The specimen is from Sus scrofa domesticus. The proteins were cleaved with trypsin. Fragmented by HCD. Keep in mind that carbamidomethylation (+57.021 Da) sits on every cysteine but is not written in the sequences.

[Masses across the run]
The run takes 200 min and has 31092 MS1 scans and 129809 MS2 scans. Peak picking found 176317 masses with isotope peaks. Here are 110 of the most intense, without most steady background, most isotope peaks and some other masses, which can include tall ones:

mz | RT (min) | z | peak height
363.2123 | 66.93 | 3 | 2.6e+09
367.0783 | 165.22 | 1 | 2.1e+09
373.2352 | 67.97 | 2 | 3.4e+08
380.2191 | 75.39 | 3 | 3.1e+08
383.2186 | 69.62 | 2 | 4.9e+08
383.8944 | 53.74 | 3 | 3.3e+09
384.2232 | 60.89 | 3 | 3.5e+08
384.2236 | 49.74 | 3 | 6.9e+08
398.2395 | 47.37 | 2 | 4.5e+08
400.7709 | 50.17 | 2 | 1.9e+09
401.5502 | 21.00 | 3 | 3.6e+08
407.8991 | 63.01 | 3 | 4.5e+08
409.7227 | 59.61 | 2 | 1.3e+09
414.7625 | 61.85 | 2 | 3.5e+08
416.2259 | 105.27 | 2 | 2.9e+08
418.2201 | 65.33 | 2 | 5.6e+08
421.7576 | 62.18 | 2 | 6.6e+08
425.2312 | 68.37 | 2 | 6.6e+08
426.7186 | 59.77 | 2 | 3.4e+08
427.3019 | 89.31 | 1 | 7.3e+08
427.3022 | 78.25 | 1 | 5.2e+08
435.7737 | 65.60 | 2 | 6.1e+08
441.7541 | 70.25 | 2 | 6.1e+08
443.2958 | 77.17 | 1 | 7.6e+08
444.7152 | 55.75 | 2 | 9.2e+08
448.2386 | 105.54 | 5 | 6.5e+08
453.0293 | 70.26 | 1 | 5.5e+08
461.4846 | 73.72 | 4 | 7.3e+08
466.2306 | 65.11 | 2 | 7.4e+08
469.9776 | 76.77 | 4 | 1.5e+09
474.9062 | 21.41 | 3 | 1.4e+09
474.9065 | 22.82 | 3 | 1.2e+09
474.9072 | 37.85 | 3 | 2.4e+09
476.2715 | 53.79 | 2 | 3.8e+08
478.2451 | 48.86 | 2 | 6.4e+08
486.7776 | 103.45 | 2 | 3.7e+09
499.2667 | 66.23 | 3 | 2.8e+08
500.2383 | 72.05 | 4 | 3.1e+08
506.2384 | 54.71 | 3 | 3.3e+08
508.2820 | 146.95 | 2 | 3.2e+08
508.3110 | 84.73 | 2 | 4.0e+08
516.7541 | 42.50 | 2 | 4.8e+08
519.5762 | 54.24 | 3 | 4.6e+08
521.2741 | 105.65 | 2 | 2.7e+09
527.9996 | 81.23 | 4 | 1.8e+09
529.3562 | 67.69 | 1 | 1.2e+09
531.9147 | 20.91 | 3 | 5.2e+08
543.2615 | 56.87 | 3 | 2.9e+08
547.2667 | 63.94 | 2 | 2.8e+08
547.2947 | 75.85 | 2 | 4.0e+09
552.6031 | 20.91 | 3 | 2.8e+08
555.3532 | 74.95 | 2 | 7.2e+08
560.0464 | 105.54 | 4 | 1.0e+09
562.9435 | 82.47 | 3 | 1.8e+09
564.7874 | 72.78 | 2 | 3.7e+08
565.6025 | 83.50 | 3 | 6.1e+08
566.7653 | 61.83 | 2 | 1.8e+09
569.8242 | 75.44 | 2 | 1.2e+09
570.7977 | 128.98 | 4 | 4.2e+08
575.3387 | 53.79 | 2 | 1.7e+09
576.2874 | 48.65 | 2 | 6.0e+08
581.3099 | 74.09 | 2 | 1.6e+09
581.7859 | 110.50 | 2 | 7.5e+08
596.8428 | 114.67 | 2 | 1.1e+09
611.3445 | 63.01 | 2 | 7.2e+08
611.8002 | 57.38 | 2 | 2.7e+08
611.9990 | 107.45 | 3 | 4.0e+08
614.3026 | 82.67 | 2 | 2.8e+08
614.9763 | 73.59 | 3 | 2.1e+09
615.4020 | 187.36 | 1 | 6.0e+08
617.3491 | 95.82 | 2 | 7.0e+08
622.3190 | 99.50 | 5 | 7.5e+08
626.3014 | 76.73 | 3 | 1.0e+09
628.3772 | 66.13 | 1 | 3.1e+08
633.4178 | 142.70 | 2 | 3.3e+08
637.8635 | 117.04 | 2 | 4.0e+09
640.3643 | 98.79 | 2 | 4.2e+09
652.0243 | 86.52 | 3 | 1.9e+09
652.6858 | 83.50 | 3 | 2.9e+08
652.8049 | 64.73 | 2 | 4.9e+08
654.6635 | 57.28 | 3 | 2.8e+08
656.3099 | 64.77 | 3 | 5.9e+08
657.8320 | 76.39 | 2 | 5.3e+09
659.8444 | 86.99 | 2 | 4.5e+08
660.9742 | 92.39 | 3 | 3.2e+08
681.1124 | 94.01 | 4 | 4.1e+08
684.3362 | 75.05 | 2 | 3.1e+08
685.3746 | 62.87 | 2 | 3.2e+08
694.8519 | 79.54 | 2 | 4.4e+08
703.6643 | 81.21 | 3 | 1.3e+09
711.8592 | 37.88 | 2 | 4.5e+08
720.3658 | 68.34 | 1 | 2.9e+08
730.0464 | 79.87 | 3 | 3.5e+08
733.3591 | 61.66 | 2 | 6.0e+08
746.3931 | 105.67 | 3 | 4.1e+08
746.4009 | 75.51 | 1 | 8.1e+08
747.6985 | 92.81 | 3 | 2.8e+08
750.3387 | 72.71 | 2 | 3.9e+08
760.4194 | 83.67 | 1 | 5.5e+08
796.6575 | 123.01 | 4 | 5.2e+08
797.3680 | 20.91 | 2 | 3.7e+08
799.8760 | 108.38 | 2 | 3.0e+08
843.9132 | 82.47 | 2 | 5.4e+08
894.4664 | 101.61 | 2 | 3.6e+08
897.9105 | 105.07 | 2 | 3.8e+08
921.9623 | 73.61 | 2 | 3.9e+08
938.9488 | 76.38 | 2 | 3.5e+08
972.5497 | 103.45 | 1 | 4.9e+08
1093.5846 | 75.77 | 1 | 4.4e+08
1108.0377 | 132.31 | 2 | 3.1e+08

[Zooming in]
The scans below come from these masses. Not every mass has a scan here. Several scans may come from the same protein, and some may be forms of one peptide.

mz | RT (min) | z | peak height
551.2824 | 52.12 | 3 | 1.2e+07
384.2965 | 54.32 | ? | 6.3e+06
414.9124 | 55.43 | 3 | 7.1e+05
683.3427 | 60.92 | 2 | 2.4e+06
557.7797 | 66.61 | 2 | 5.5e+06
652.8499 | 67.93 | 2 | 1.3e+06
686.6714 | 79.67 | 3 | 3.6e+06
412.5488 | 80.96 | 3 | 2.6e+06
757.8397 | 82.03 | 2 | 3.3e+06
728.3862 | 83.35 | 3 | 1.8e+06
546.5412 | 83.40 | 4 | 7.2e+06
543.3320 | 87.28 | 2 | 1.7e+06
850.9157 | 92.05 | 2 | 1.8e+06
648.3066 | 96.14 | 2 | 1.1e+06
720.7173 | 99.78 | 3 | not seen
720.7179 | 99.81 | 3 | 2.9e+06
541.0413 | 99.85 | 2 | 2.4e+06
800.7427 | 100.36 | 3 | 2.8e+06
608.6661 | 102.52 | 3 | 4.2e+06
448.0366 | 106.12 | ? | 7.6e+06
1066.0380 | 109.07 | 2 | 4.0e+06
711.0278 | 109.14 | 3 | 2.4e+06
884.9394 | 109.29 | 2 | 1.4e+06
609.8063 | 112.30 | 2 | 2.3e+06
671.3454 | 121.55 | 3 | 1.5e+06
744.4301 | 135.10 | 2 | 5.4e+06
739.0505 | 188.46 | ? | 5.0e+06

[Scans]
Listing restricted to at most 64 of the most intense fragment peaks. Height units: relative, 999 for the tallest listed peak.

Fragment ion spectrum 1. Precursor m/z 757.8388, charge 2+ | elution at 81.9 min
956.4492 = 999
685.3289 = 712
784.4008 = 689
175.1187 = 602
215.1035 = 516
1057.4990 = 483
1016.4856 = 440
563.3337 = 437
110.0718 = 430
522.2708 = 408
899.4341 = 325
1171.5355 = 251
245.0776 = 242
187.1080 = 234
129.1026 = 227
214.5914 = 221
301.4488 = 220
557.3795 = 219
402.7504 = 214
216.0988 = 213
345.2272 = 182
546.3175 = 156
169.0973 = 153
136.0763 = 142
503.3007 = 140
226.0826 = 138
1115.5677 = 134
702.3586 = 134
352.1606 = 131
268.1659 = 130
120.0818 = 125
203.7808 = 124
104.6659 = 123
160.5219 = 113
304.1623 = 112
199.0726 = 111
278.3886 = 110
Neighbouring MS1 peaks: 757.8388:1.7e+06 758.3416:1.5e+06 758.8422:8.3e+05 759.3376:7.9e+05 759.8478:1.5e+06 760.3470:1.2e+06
ID: VDENTGDVYAFER
Confidence: confident, 99%
Protein: Cadherin-5 (CDH5, O02840)
Fragment assignments: 120.0818 = imm F | 136.0763 = imm Y | 175.1187 = y1 | 187.1080 = a2 | 215.1035 = b2 | 216.0988 = int(NT) | 245.0776 = int(DE) | 304.1623 = y2 | 522.2708 = y4 | 685.3289 = y5 | 784.4008 = y6 | 899.4341 = y7 | 956.4492 = y8 | 1057.4990 = y9 | 1171.5355 = y10

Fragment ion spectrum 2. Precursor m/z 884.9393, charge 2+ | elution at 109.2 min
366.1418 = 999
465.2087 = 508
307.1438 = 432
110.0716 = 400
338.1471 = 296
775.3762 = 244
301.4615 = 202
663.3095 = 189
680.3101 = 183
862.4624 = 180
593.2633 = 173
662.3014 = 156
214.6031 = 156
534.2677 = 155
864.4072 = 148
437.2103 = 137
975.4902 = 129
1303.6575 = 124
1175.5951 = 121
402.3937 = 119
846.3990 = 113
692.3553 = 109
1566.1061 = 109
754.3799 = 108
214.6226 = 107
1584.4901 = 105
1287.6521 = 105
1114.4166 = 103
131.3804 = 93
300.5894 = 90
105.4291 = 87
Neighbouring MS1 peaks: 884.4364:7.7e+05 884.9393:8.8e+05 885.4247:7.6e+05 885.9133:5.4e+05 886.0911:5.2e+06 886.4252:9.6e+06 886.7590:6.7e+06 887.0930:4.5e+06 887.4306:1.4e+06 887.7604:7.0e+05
ID: no peptide assigned

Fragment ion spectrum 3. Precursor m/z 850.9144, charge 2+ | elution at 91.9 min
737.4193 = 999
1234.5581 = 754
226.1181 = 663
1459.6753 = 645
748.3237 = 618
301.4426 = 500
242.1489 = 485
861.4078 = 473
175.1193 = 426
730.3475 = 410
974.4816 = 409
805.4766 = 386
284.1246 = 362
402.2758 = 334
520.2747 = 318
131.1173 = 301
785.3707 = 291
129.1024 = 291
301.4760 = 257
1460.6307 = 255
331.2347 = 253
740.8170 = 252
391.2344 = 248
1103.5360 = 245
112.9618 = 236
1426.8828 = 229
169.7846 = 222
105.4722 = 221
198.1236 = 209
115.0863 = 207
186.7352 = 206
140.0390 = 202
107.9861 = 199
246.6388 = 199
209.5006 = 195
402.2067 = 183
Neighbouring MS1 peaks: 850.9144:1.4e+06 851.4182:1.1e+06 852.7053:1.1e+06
ID: IQPQMELLEQGSGDR
Confidence: confident, 99%
Protein: protein-ribulosamine 3-kinase (A0A8D0MWW2)
Fragment assignments: 175.1193 = y1 | 242.1489 = b2 | 730.3475 = y13^2 | 748.3237 = y7 | 785.3707 = y14-H2O^2 | 861.4078 = y8 | 1103.5360 = y10 | 1459.6753 = y13

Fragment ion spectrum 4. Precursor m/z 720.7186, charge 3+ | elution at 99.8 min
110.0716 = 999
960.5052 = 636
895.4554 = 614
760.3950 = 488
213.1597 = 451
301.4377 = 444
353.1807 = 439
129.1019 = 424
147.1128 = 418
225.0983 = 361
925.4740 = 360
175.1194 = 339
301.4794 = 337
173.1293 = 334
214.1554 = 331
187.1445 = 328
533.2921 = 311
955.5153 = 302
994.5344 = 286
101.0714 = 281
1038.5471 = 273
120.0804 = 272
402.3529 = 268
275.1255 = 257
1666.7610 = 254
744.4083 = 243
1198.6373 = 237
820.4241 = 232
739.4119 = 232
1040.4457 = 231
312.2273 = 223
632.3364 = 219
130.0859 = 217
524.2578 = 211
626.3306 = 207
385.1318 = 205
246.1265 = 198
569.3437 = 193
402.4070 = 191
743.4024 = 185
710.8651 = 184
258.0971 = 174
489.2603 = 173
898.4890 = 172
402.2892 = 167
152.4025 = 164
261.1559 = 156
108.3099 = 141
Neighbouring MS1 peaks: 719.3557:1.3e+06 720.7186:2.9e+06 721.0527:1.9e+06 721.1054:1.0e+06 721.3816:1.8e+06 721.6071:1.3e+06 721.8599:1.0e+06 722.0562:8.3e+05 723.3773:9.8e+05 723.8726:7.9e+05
ID: SLGSHAATLGVQLADLHLDNK
Confidence: probable, 90%
Protein: protein-ribulosamine 3-kinase (A0A8D0MWW2)
Fragment assignments: 101.0714 = imm Q | 110.0716 = imm H | 129.1019 = y1-H2O | 130.0859 = y1-NH3 | 147.1128 = y1 | 173.1293 = a2 | 261.1559 = y2 | 489.2603 = y4 | 626.3306 = y5 | 739.4119 = y6 | 820.4241 = b9-H2O | 895.4554 = b10 | 925.4740 = y8 | 994.5344 = b11 | 1038.5471 = y9

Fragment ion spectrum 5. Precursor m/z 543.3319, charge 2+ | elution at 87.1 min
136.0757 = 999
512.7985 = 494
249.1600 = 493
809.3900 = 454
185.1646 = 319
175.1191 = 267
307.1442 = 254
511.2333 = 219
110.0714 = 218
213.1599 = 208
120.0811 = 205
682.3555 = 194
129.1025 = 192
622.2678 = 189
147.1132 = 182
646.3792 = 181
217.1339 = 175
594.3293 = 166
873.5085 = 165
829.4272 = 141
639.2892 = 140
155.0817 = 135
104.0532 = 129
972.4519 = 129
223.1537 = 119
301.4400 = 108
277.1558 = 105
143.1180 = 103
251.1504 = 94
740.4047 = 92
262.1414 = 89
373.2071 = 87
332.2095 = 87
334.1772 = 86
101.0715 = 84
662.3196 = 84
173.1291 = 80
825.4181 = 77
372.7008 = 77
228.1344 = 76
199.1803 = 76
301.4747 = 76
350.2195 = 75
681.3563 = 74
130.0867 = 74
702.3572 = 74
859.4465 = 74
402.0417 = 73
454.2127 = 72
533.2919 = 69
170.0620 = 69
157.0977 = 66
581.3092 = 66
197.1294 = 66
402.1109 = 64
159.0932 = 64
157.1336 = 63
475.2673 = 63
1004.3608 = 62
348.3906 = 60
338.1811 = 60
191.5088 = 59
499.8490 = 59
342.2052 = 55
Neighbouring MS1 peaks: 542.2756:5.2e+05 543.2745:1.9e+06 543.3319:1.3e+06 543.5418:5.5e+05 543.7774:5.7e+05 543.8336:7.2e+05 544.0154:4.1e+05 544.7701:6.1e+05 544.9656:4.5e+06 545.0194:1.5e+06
ID: LVVQISAIDK
Confidence: probable, 90%
Protein: Cadherin-5 (CDH5, O02840)
Fragment assignments: 101.0715 = imm Q | 129.1025 = y1-H2O | 130.0867 = y1-NH3 | 147.1132 = y1 | 185.1646 = a2 | 213.1599 = b2 | 262.1414 = y2 | 533.2919 = y5 | 646.3792 = y6 | 873.5085 = y8

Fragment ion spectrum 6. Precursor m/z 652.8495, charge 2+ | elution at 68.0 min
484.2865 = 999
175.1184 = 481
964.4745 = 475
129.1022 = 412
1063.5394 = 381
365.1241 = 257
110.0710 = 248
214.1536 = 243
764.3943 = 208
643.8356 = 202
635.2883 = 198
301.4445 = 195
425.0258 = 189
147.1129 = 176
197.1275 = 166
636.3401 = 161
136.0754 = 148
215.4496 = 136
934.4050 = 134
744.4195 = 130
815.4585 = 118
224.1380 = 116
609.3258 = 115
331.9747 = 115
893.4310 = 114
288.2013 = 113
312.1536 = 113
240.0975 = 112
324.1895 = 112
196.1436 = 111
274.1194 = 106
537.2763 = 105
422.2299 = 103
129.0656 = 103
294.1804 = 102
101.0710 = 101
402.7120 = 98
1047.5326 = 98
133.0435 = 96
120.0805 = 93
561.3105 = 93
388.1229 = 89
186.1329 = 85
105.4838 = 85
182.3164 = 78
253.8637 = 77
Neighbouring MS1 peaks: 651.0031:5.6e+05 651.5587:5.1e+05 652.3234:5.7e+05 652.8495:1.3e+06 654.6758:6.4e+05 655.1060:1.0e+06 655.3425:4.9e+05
ID: QLVAEQVAYQR
Confidence: confident, 99%
Protein: DNA replication licensing factor MCM2 (MCM2, A0A8D1EIX2)
Fragment assignments: 101.0710 = a1 | 136.0754 = imm Y | 175.1184 = y1 | 214.1536 = a2 | 224.1380 = b2-H2O | 324.1895 = b3-NH3 | 537.2763 = y4 | 636.3401 = y5 | 643.8356 = precursor-H2O^2 | 764.3943 = y6 | 893.4310 = y7 | 964.4745 = y8 | 1063.5394 = y9

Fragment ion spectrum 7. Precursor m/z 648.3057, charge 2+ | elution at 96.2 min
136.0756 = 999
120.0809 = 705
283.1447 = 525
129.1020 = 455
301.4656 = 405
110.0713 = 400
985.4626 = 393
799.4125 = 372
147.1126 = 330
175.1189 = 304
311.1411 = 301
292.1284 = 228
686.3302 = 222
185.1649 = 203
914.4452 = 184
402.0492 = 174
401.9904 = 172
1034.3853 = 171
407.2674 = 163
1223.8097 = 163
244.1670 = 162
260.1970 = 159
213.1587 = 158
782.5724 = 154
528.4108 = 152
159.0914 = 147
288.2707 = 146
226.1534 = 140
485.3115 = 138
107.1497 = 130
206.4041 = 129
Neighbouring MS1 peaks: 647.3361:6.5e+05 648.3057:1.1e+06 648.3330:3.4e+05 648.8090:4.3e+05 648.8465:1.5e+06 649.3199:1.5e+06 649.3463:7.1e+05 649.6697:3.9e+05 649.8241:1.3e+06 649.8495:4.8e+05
ID: YFADIAYNYR
Confidence: confident, 99%
Protein: Phenylalanine-4-hydroxylase (A0A480S5V4)
Fragment assignments: 120.0809 = imm F | 136.0756 = imm Y | 175.1189 = y1 | 283.1447 = a2 | 311.1411 = b2 | 686.3302 = y5 | 799.4125 = y6 | 914.4452 = y7 | 985.4626 = y8

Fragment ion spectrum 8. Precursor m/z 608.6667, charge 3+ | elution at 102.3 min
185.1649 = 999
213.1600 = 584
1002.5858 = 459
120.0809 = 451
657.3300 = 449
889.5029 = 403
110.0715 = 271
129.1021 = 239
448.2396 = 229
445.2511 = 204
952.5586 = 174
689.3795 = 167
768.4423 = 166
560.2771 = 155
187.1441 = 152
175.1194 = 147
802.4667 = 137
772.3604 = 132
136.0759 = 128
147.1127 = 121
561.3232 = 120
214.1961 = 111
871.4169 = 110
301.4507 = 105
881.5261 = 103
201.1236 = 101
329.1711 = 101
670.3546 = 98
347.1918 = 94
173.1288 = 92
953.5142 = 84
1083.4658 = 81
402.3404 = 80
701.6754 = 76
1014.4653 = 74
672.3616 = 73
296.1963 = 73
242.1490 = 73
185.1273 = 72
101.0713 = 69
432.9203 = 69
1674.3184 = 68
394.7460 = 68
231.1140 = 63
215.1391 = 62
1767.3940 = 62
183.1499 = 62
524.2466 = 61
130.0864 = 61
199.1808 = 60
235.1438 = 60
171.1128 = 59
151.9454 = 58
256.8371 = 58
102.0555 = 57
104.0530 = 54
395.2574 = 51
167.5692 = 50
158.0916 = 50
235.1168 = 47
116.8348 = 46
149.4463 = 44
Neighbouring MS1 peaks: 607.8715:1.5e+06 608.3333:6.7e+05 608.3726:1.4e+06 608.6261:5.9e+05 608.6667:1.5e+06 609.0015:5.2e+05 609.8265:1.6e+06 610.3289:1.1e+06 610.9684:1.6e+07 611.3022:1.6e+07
ID: KPWIGSVLAVDPDAAQR isolated at M+1
Confidence: confident, 99%
Protein: Cadherin-5 (CDH5, O02840)
Fragment assignments: 101.0713 = imm Q | 158.0916 = y1-NH3 | 175.1194 = y1 | 329.1711 = y6^2 | 445.2511 = y4 | 560.2771 = y5 | 657.3300 = y6 | 768.4423 = b7 | 772.3604 = y7 | 871.4169 = y8 | 881.5261 = b8 | 952.5586 = b9

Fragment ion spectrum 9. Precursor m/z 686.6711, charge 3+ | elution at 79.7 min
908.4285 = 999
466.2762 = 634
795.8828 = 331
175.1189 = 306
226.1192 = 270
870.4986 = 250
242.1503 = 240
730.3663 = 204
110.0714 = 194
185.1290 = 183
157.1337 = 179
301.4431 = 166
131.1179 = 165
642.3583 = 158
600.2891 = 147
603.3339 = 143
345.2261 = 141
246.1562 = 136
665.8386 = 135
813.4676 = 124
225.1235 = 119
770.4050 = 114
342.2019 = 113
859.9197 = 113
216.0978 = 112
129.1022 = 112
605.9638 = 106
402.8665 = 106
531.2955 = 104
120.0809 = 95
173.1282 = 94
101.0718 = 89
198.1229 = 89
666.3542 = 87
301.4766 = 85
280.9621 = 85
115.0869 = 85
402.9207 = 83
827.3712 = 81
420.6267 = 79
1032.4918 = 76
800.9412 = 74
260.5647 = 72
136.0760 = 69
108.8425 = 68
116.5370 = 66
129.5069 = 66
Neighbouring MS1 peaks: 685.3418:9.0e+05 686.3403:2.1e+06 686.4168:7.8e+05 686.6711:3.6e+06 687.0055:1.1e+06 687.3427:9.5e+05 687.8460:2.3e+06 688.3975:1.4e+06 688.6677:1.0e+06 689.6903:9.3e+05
ID: IQPQMELLEQGSGDREAR isolated at M+1
Confidence: probable, 90%
Protein: protein-ribulosamine 3-kinase (A0A8D0MWW2)
Fragment assignments: 101.0718 = imm Q | 175.1189 = y1 | 225.1235 = b2-NH3 | 242.1503 = b2 | 246.1562 = y2 | 531.2955 = y4 | 600.2891 = y11-H2O^2 | 605.9638 = y16^3 | 665.8386 = y12^2 | 730.3663 = y13^2 | 795.8828 = y14^2 | 859.9197 = y15^2 | 908.4285 = y16^2

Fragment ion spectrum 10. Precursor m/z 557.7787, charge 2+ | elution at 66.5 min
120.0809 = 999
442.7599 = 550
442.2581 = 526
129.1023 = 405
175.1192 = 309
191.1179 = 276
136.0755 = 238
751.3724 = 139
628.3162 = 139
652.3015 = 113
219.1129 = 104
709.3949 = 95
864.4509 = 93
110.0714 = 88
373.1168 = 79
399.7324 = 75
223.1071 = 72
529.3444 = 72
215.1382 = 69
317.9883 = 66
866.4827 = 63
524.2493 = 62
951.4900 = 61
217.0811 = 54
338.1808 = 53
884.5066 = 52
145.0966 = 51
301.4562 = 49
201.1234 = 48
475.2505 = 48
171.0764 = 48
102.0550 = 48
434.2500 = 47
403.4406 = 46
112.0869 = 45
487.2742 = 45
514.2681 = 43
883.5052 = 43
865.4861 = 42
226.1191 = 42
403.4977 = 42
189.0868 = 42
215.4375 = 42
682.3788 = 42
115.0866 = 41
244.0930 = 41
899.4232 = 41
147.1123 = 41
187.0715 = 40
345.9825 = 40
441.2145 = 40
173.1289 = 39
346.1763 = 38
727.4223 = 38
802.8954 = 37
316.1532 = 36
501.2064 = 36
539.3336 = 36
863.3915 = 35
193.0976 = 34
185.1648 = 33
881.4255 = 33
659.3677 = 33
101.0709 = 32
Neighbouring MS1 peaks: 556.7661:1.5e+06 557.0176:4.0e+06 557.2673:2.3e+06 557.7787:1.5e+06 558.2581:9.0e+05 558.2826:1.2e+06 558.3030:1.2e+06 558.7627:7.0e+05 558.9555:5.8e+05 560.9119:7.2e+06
ID: YSIVQGEYR
Confidence: confident, 99%
Protein: Cadherin-5 (CDH5, O02840)
Fragment assignments: 101.0709 = imm Q | 102.0550 = imm E | 112.0869 = imm R-NH3 | 136.0755 = imm Y | 175.1192 = y1 | 223.1071 = a2 | 338.1808 = y2 | 346.1763 = b3-H2O | 524.2493 = y4 | 652.3015 = y5 | 751.3724 = y6 | 864.4509 = y7 | 951.4900 = y8

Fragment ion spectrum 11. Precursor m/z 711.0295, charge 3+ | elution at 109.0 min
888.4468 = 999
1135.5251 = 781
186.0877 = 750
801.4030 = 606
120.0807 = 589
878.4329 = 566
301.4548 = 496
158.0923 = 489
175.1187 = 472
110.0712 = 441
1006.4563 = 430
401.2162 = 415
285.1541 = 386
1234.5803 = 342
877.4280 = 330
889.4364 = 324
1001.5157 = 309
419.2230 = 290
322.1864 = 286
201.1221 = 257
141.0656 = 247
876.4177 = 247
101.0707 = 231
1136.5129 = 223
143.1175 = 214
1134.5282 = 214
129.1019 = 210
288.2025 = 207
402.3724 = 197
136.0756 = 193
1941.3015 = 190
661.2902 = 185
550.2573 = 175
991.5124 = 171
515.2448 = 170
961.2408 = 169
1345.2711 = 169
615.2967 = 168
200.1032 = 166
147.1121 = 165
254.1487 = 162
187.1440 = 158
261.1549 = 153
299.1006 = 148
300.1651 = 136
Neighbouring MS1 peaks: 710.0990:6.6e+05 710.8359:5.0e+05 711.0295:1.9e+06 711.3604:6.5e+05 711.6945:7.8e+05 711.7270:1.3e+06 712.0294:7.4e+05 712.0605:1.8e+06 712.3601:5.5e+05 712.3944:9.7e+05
ID: LGTDQPLDQATISLQMGTNK
Confidence: probable, 90%
Protein: Calponin-1 (CNN1, Q08092)
Fragment assignments: 101.0707 = imm Q | 129.1019 = y1-H2O | 143.1175 = a2 | 147.1121 = y1 | 254.1487 = b3-H2O | 261.1549 = y2 | 401.2162 = y4-H2O | 419.2230 = y4 | 515.2448 = b5 | 550.2573 = y5 | 661.2902 = y6-NH3 | 878.4329 = y8 | 991.5124 = y9

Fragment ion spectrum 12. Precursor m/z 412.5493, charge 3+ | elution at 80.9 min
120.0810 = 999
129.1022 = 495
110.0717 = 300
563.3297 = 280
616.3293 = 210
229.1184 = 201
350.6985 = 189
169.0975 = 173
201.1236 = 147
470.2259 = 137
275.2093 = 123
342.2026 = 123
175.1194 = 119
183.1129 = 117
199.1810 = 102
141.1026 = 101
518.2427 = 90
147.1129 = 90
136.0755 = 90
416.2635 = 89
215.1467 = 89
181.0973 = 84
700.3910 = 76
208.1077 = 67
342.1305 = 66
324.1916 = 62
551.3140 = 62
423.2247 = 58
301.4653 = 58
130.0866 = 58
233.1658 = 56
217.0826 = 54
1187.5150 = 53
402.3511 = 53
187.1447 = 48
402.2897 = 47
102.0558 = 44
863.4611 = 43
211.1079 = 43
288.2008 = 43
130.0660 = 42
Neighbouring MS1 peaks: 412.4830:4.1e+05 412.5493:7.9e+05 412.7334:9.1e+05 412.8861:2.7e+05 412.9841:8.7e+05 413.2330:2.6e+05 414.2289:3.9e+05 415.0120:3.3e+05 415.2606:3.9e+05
ID: QPFYHFQLR
Confidence: confident, 99%
Protein: Cadherin-5 (CDH5, O02840)
Fragment assignments: 110.0717 = imm H | 120.0810 = imm F | 136.0755 = imm Y | 175.1194 = y1 | 208.1077 = b2-H2O | 288.2008 = y2 | 350.6985 = y5^2 | 416.2635 = y3 | 518.2427 = b4-H2O | 563.3297 = y4 | 700.3910 = y5 | 863.4611 = y6

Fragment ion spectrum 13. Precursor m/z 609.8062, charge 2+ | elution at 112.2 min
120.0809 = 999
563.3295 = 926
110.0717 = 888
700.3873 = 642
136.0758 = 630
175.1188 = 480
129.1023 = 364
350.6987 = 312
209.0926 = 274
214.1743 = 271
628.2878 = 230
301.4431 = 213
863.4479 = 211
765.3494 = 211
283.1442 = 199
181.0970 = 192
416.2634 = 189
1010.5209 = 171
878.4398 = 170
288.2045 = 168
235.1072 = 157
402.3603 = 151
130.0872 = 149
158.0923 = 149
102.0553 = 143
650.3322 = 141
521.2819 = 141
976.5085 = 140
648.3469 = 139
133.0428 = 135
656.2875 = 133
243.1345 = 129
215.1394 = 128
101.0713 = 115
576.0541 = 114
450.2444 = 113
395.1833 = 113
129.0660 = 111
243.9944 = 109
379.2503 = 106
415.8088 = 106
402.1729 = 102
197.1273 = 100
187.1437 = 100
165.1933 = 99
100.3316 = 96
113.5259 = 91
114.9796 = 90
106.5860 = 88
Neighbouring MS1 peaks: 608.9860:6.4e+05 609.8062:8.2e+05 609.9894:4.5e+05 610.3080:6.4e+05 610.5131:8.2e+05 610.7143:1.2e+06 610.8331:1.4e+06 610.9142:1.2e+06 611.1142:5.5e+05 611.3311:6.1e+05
Relative to scan 12, the neutral mass is about 17.03 Da lighter. The peaks in common include scan 12's y1, y2, y3, y4, y5, y5^2 and y6.
ID: (pyro)-QPFYHFQLR
Confidence: confident, 99%
Protein: Cadherin-5 (CDH5, O02840)
Fragment assignments: 101.0713 = imm Q | 110.0717 = imm H | 120.0809 = imm F | 136.0758 = imm Y | 158.0923 = y1-NH3 | 175.1188 = y1 | 181.0970 = a2 | 209.0926 = b2 | 288.2045 = y2 | 350.6987 = y5^2 | 402.1729 = b6^2 | 416.2634 = y3 | 563.3295 = y4 | 628.2878 = a5 | 656.2875 = b5 | 700.3873 = y5 | 863.4479 = y6 | 1010.5209 = y7

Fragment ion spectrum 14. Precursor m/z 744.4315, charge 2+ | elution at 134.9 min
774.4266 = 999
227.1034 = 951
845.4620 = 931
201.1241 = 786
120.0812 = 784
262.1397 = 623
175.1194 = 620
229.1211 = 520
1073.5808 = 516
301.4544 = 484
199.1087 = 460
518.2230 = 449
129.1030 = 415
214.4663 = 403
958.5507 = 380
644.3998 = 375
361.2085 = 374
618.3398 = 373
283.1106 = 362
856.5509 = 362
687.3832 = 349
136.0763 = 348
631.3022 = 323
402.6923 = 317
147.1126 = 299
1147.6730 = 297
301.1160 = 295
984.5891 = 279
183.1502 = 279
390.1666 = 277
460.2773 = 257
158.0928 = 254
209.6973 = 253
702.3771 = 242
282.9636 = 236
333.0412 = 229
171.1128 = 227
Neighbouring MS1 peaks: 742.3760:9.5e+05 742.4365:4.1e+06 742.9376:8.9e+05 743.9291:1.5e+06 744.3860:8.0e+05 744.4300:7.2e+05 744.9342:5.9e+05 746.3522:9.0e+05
ID: IPEYQLVALVVDK isolated at M+1
Confidence: confident, 99%
Protein: Cadherin-5 (CDH5, O02840)
Fragment assignments: 129.1030 = y1-H2O | 136.0763 = imm Y | 147.1126 = y1 | 183.1502 = a2 | 262.1397 = y2 | 361.2085 = y3 | 390.1666 = int(PEY) | 460.2773 = y4 | 518.2230 = int(PEYQ) | 644.3998 = y6 | 687.3832 = y12^2 | 856.5509 = y8 | 1147.6730 = y10

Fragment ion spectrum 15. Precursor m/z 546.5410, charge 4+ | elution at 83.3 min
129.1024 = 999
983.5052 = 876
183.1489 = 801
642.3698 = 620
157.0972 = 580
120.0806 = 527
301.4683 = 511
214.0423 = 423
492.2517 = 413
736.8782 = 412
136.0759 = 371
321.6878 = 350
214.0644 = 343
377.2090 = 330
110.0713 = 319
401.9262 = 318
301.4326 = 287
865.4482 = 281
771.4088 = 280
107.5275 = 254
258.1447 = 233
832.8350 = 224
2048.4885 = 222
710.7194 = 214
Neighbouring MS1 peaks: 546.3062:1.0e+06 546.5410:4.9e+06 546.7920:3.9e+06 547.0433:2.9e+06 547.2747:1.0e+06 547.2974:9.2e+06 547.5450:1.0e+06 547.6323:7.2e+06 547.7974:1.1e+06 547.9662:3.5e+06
ID: VGSPLGSLFVKDPDEPQNRK
Confidence: probable, 90%
Protein: Cadherin-5 (CDH5, O02840)
Fragment assignments: 120.0806 = imm F | 129.1024 = a2 | 157.0972 = b2 | 258.1447 = int(LGS) | 321.6878 = y5^2 | 492.2517 = y8^2 | 642.3698 = y5 | 736.8782 = y12^2 | 771.4088 = y6 | 865.4482 = y15^2

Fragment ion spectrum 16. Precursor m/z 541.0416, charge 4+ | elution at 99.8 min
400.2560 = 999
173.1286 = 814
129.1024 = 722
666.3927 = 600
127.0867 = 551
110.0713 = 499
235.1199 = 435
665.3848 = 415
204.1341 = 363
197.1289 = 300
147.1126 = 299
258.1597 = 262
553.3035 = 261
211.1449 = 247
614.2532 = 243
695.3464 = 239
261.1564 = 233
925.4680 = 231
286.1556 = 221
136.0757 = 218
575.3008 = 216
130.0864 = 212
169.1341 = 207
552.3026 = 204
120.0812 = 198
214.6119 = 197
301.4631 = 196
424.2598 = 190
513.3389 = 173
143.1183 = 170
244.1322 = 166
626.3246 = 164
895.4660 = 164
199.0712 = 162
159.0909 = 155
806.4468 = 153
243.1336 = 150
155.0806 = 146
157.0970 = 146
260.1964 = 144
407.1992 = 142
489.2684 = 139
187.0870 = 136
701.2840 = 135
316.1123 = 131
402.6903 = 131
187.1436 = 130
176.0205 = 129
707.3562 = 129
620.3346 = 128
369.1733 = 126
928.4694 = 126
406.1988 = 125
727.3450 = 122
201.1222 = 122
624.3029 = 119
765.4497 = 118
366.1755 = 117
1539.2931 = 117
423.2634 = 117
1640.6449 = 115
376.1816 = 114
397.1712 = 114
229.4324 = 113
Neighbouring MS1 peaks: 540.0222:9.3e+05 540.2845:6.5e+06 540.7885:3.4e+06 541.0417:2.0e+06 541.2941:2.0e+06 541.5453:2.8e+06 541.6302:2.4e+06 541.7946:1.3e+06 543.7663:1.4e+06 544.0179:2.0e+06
ID: SLGSHAATLGVQLADLHLDNK isolated at M+1
Confidence: probable, 90%
Protein: protein-ribulosamine 3-kinase (A0A8D0MWW2)
Fragment assignments: 110.0713 = imm H | 129.1024 = y1-H2O | 130.0864 = y1-NH3 | 147.1126 = y1 | 173.1286 = a2 | 201.1222 = b2 | 244.1322 = y2-NH3 | 261.1564 = y2 | 366.1755 = int(DLH) | 376.1816 = y3 | 489.2684 = y4 | 575.3008 = y10-NH3^2 | 624.3029 = b7 | 626.3246 = y5 | 707.3562 = b8-H2O | 895.4660 = b10 | 925.4680 = y8

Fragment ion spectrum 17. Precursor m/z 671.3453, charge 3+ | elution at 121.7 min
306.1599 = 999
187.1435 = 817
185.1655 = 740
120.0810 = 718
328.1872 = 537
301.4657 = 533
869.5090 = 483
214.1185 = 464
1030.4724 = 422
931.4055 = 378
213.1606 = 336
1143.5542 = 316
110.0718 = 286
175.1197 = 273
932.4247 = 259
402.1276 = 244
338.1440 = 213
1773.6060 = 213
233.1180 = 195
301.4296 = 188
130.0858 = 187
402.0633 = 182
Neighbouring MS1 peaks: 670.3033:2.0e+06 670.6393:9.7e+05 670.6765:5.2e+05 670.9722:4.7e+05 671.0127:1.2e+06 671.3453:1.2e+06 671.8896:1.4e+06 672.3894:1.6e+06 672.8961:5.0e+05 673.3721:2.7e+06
ID: VLDAPGGGSLLVMEHLDMR isolated at M+2
Confidence: probable, 90%
Protein: protein-ribulosamine 3-kinase (A0A8D0MWW2)
Fragment assignments: 110.0718 = imm H | 175.1197 = y1 | 185.1655 = a2 | 213.1606 = b2 | 306.1599 = y2 | 328.1872 = b3 | 931.4055 = y7 | 1030.4724 = y8 | 1143.5542 = y9

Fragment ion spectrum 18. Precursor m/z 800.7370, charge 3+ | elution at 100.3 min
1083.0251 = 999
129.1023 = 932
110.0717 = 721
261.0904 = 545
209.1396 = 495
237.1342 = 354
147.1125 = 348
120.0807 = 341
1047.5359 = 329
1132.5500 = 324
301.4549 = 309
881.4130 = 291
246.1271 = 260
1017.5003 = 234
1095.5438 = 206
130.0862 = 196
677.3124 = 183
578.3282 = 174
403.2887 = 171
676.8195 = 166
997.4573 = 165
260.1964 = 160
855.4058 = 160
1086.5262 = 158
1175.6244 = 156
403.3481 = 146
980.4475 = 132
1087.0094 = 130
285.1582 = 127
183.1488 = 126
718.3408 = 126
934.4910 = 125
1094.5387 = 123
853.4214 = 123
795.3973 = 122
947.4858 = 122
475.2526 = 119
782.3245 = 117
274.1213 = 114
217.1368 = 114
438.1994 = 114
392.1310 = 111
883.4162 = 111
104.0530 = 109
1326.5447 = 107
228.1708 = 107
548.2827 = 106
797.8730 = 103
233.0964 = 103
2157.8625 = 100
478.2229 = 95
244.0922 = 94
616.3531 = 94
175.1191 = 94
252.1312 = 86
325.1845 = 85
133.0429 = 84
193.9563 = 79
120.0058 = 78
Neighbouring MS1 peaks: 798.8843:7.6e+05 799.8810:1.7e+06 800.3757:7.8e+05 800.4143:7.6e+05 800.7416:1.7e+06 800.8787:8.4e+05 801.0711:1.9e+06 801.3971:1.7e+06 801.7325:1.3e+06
ID: KVNESTQN(deam)WHQLENIGNFIK
Confidence: unlikely, 35%
Lower-ranked matches: KVNESTQNWHQLENIGNFIK isolated at M+1 (unlikely, 25%); KVN(deam)ESTQNWHQLENIGNFIK (unlikely, 20%); anything else (unlikely, 20%)
Protein: Calponin-1 (CNN1, Q08092), if the peptide is right
Fragment assignments, assuming the first: 110.0717 = imm H | 120.0807 = imm F | 129.1023 = y1-H2O | 130.0862 = y1-NH3 | 147.1125 = y1 | 228.1708 = b2 | 260.1964 = y2 | 325.1845 = b3-NH3 | 578.3282 = y5 | 677.3124 = b11^2 | 855.4058 = b14^2 | 934.4910 = y8 | 997.4573 = b17^2 | 1087.0094 = y18^2 | 1175.6244 = y10

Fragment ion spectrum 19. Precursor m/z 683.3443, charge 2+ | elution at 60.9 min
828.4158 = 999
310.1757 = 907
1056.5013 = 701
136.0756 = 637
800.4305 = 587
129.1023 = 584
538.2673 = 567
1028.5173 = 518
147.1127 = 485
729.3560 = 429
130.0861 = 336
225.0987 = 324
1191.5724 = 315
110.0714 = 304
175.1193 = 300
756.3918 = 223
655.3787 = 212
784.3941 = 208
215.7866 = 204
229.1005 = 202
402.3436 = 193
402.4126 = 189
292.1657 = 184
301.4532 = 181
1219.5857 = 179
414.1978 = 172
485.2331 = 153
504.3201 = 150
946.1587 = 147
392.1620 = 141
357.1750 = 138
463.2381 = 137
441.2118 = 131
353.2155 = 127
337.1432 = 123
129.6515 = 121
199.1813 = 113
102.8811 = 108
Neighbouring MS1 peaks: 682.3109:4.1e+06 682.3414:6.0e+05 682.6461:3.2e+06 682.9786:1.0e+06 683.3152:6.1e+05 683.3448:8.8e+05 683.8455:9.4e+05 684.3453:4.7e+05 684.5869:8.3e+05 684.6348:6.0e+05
ID: NLDRETVPMYK
Confidence: confident, 99%
Protein: Cadherin-5 (CDH5, O02840)
Fragment assignments: 129.1023 = y1-H2O | 130.0861 = y1-NH3 | 136.0756 = imm Y | 147.1127 = y1 | 229.1005 = int(PM) | 292.1657 = y2-H2O | 310.1757 = y2 | 392.1620 = int(PMY) | 441.2118 = y3 | 463.2381 = b8^2 | 538.2673 = y4 | 729.3560 = b6 | 828.4158 = b7 | 1028.5173 = a9 | 1056.5013 = b9 | 1191.5724 = a10 | 1219.5857 = b10

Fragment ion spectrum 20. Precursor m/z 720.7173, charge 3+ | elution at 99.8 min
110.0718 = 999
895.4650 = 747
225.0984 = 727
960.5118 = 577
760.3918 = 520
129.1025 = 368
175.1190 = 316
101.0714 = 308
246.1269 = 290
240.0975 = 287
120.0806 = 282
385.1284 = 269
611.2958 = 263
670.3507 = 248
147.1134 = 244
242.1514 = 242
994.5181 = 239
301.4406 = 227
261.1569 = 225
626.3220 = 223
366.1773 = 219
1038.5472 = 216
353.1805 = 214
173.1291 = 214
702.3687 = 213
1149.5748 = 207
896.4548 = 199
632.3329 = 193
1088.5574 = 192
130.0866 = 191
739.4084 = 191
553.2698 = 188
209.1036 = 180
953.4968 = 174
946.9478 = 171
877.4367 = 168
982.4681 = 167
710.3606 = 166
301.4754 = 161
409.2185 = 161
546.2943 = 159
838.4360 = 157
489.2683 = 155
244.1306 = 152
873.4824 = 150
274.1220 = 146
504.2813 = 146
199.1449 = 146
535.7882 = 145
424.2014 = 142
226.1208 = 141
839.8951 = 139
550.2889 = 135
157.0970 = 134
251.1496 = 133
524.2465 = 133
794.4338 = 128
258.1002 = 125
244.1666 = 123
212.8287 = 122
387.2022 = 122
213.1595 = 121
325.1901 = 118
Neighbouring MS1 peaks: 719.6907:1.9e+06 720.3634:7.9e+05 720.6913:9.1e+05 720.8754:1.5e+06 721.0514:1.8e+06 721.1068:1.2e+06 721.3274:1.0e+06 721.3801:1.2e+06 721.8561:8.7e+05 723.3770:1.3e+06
The same precursor as scan 4 and at about the same time. The peaks in common include scan 4's b10, b11, y1, y2, y4, y5, y6 and y9.
ID: SLGSHAATLGVQLADLHLDNK
Confidence: confident, 99%
Protein: protein-ribulosamine 3-kinase (A0A8D0MWW2)
Fragment assignments: 101.0714 = imm Q | 110.0718 = imm H | 129.1025 = y1-H2O | 130.0866 = y1-NH3 | 147.1134 = y1 | 173.1291 = a2 | 244.1306 = y2-NH3 | 261.1569 = y2 | 366.1773 = int(DLH) | 489.2683 = y4 | 553.2698 = b6 | 626.3220 = y5 | 702.3687 = b15-H2O^2 | 739.4084 = y6 | 838.4360 = b9 | 877.4367 = b10-H2O | 895.4650 = b10 | 994.5181 = b11 | 1038.5472 = y9 | 1149.5748 = y10-NH3

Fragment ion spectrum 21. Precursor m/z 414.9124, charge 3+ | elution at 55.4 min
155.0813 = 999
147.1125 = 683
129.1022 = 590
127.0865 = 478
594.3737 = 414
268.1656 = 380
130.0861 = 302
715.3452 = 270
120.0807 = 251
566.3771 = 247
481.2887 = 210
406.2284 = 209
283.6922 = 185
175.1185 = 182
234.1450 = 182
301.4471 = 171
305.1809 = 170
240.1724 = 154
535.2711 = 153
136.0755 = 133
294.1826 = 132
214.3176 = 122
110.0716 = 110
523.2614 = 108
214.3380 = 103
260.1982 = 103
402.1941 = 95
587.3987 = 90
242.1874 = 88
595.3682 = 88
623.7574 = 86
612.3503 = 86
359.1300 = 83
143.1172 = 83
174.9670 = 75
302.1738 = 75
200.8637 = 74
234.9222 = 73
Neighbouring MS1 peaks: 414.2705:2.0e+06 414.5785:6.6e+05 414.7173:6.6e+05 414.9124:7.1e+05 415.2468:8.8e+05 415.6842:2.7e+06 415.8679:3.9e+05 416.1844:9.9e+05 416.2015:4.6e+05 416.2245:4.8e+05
ID: IRGPGLIETASK isolated at M+1
Confidence: confident, 99%
Protein: Cadherin-5 (CDH5, O02840)
Fragment assignments: 127.0865 = b2-NH3^2 | 129.1022 = y1-H2O | 130.0861 = y1-NH3 | 147.1125 = y1 | 234.1450 = y2 | 268.1656 = int(PGL) | 305.1809 = y3 | 406.2284 = y4 | 481.2887 = b5 | 535.2711 = y5 | 566.3771 = a6 | 594.3737 = b6

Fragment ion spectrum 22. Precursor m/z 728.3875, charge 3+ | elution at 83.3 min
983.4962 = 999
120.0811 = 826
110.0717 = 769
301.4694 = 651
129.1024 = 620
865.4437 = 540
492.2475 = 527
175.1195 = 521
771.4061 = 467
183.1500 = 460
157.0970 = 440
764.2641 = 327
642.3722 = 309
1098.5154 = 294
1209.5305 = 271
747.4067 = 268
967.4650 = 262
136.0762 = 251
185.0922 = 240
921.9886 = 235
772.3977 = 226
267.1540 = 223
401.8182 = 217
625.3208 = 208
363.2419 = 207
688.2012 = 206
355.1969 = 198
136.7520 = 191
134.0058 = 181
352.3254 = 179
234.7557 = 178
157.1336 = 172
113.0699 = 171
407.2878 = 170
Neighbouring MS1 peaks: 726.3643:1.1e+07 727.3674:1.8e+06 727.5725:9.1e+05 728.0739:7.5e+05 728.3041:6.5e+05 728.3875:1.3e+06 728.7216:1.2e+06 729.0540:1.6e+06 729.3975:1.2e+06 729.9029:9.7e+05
Same neutral mass as scan 15, at another charge and at about the same time. Recurring here: scan 15's b2, y5, y6, y8^2 and y15^2.
ID: VGSPLGSLFVKDPDEPQNRK
Confidence: probable, 90%
Protein: Cadherin-5 (CDH5, O02840)
Fragment assignments: 120.0811 = imm F | 129.1024 = a2 | 157.0970 = b2 | 185.0922 = int(SP) | 355.1969 = int(GSPL) | 492.2475 = y8^2 | 642.3722 = y5 | 771.4061 = y6 | 865.4437 = y15^2 | 921.9886 = y16^2 | 983.4962 = y8 | 1098.5154 = y9

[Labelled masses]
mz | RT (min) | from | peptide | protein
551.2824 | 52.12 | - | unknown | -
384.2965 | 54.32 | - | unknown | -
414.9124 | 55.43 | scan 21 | IRGPGLIETASK isolated at M+1 | CDH5
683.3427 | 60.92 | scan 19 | NLDRETVPMYK | CDH5
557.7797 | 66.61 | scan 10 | YSIVQGEYR | CDH5
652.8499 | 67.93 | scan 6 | QLVAEQVAYQR | MCM2
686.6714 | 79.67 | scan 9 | IQPQMELLEQGSGDREAR isolated at M+1 | protein-ribulosamine 3-kinase (A0A8D0MWW2)
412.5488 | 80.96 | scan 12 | QPFYHFQLR | CDH5
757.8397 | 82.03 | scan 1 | VDENTGDVYAFER | CDH5
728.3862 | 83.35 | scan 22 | VGSPLGSLFVKDPDEPQNRK | CDH5
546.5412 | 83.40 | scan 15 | VGSPLGSLFVKDPDEPQNRK | CDH5
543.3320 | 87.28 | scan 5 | LVVQISAIDK | CDH5
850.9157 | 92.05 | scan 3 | IQPQMELLEQGSGDR | protein-ribulosamine 3-kinase (A0A8D0MWW2)
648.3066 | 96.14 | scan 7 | YFADIAYNYR | Phenylalanine-4-hydroxylase (A0A480S5V4)
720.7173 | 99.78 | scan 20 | SLGSHAATLGVQLADLHLDNK | protein-ribulosamine 3-kinase (A0A8D0MWW2)
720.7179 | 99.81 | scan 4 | SLGSHAATLGVQLADLHLDNK | protein-ribulosamine 3-kinase (A0A8D0MWW2)
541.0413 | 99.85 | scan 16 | SLGSHAATLGVQLADLHLDNK isolated at M+1 | protein-ribulosamine 3-kinase (A0A8D0MWW2)
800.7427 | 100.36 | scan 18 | KVNESTQN(deam)WHQLENIGNFIK (only a guess) | CNN1, if the peptide is right
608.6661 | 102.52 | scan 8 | KPWIGSVLAVDPDAAQR isolated at M+1 | CDH5
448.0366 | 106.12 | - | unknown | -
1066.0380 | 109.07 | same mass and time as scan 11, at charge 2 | LGTDQPLDQATISLQMGTNK | CNN1
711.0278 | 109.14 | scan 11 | LGTDQPLDQATISLQMGTNK | CNN1
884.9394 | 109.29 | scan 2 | unknown | -
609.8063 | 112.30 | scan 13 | (pyro)-QPFYHFQLR | CDH5
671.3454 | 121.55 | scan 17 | VLDAPGGGSLLVMEHLDMR isolated at M+2 | protein-ribulosamine 3-kinase (A0A8D0MWW2)
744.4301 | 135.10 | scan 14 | IPEYQLVALVVDK isolated at M+1 | CDH5
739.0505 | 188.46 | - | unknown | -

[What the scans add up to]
- Scans 1, 5, 8, 10, 12, 13, 14, 15, 19, 21 and 22: 9 peptides of Cadherin-5 (CDH5, O02840). These scans cover residues 92-104, 110-122, 199-221, 270-289, 292-300, 372-380, 385-401 and 494-503 of its 782 residues.
- Scans 3, 4, 9, 16, 17 and 20: 4 peptides of protein-ribulosamine 3-kinase (A0A8D0MWW2). These scans cover residues 149-188 and 246-263 of its 382 residues.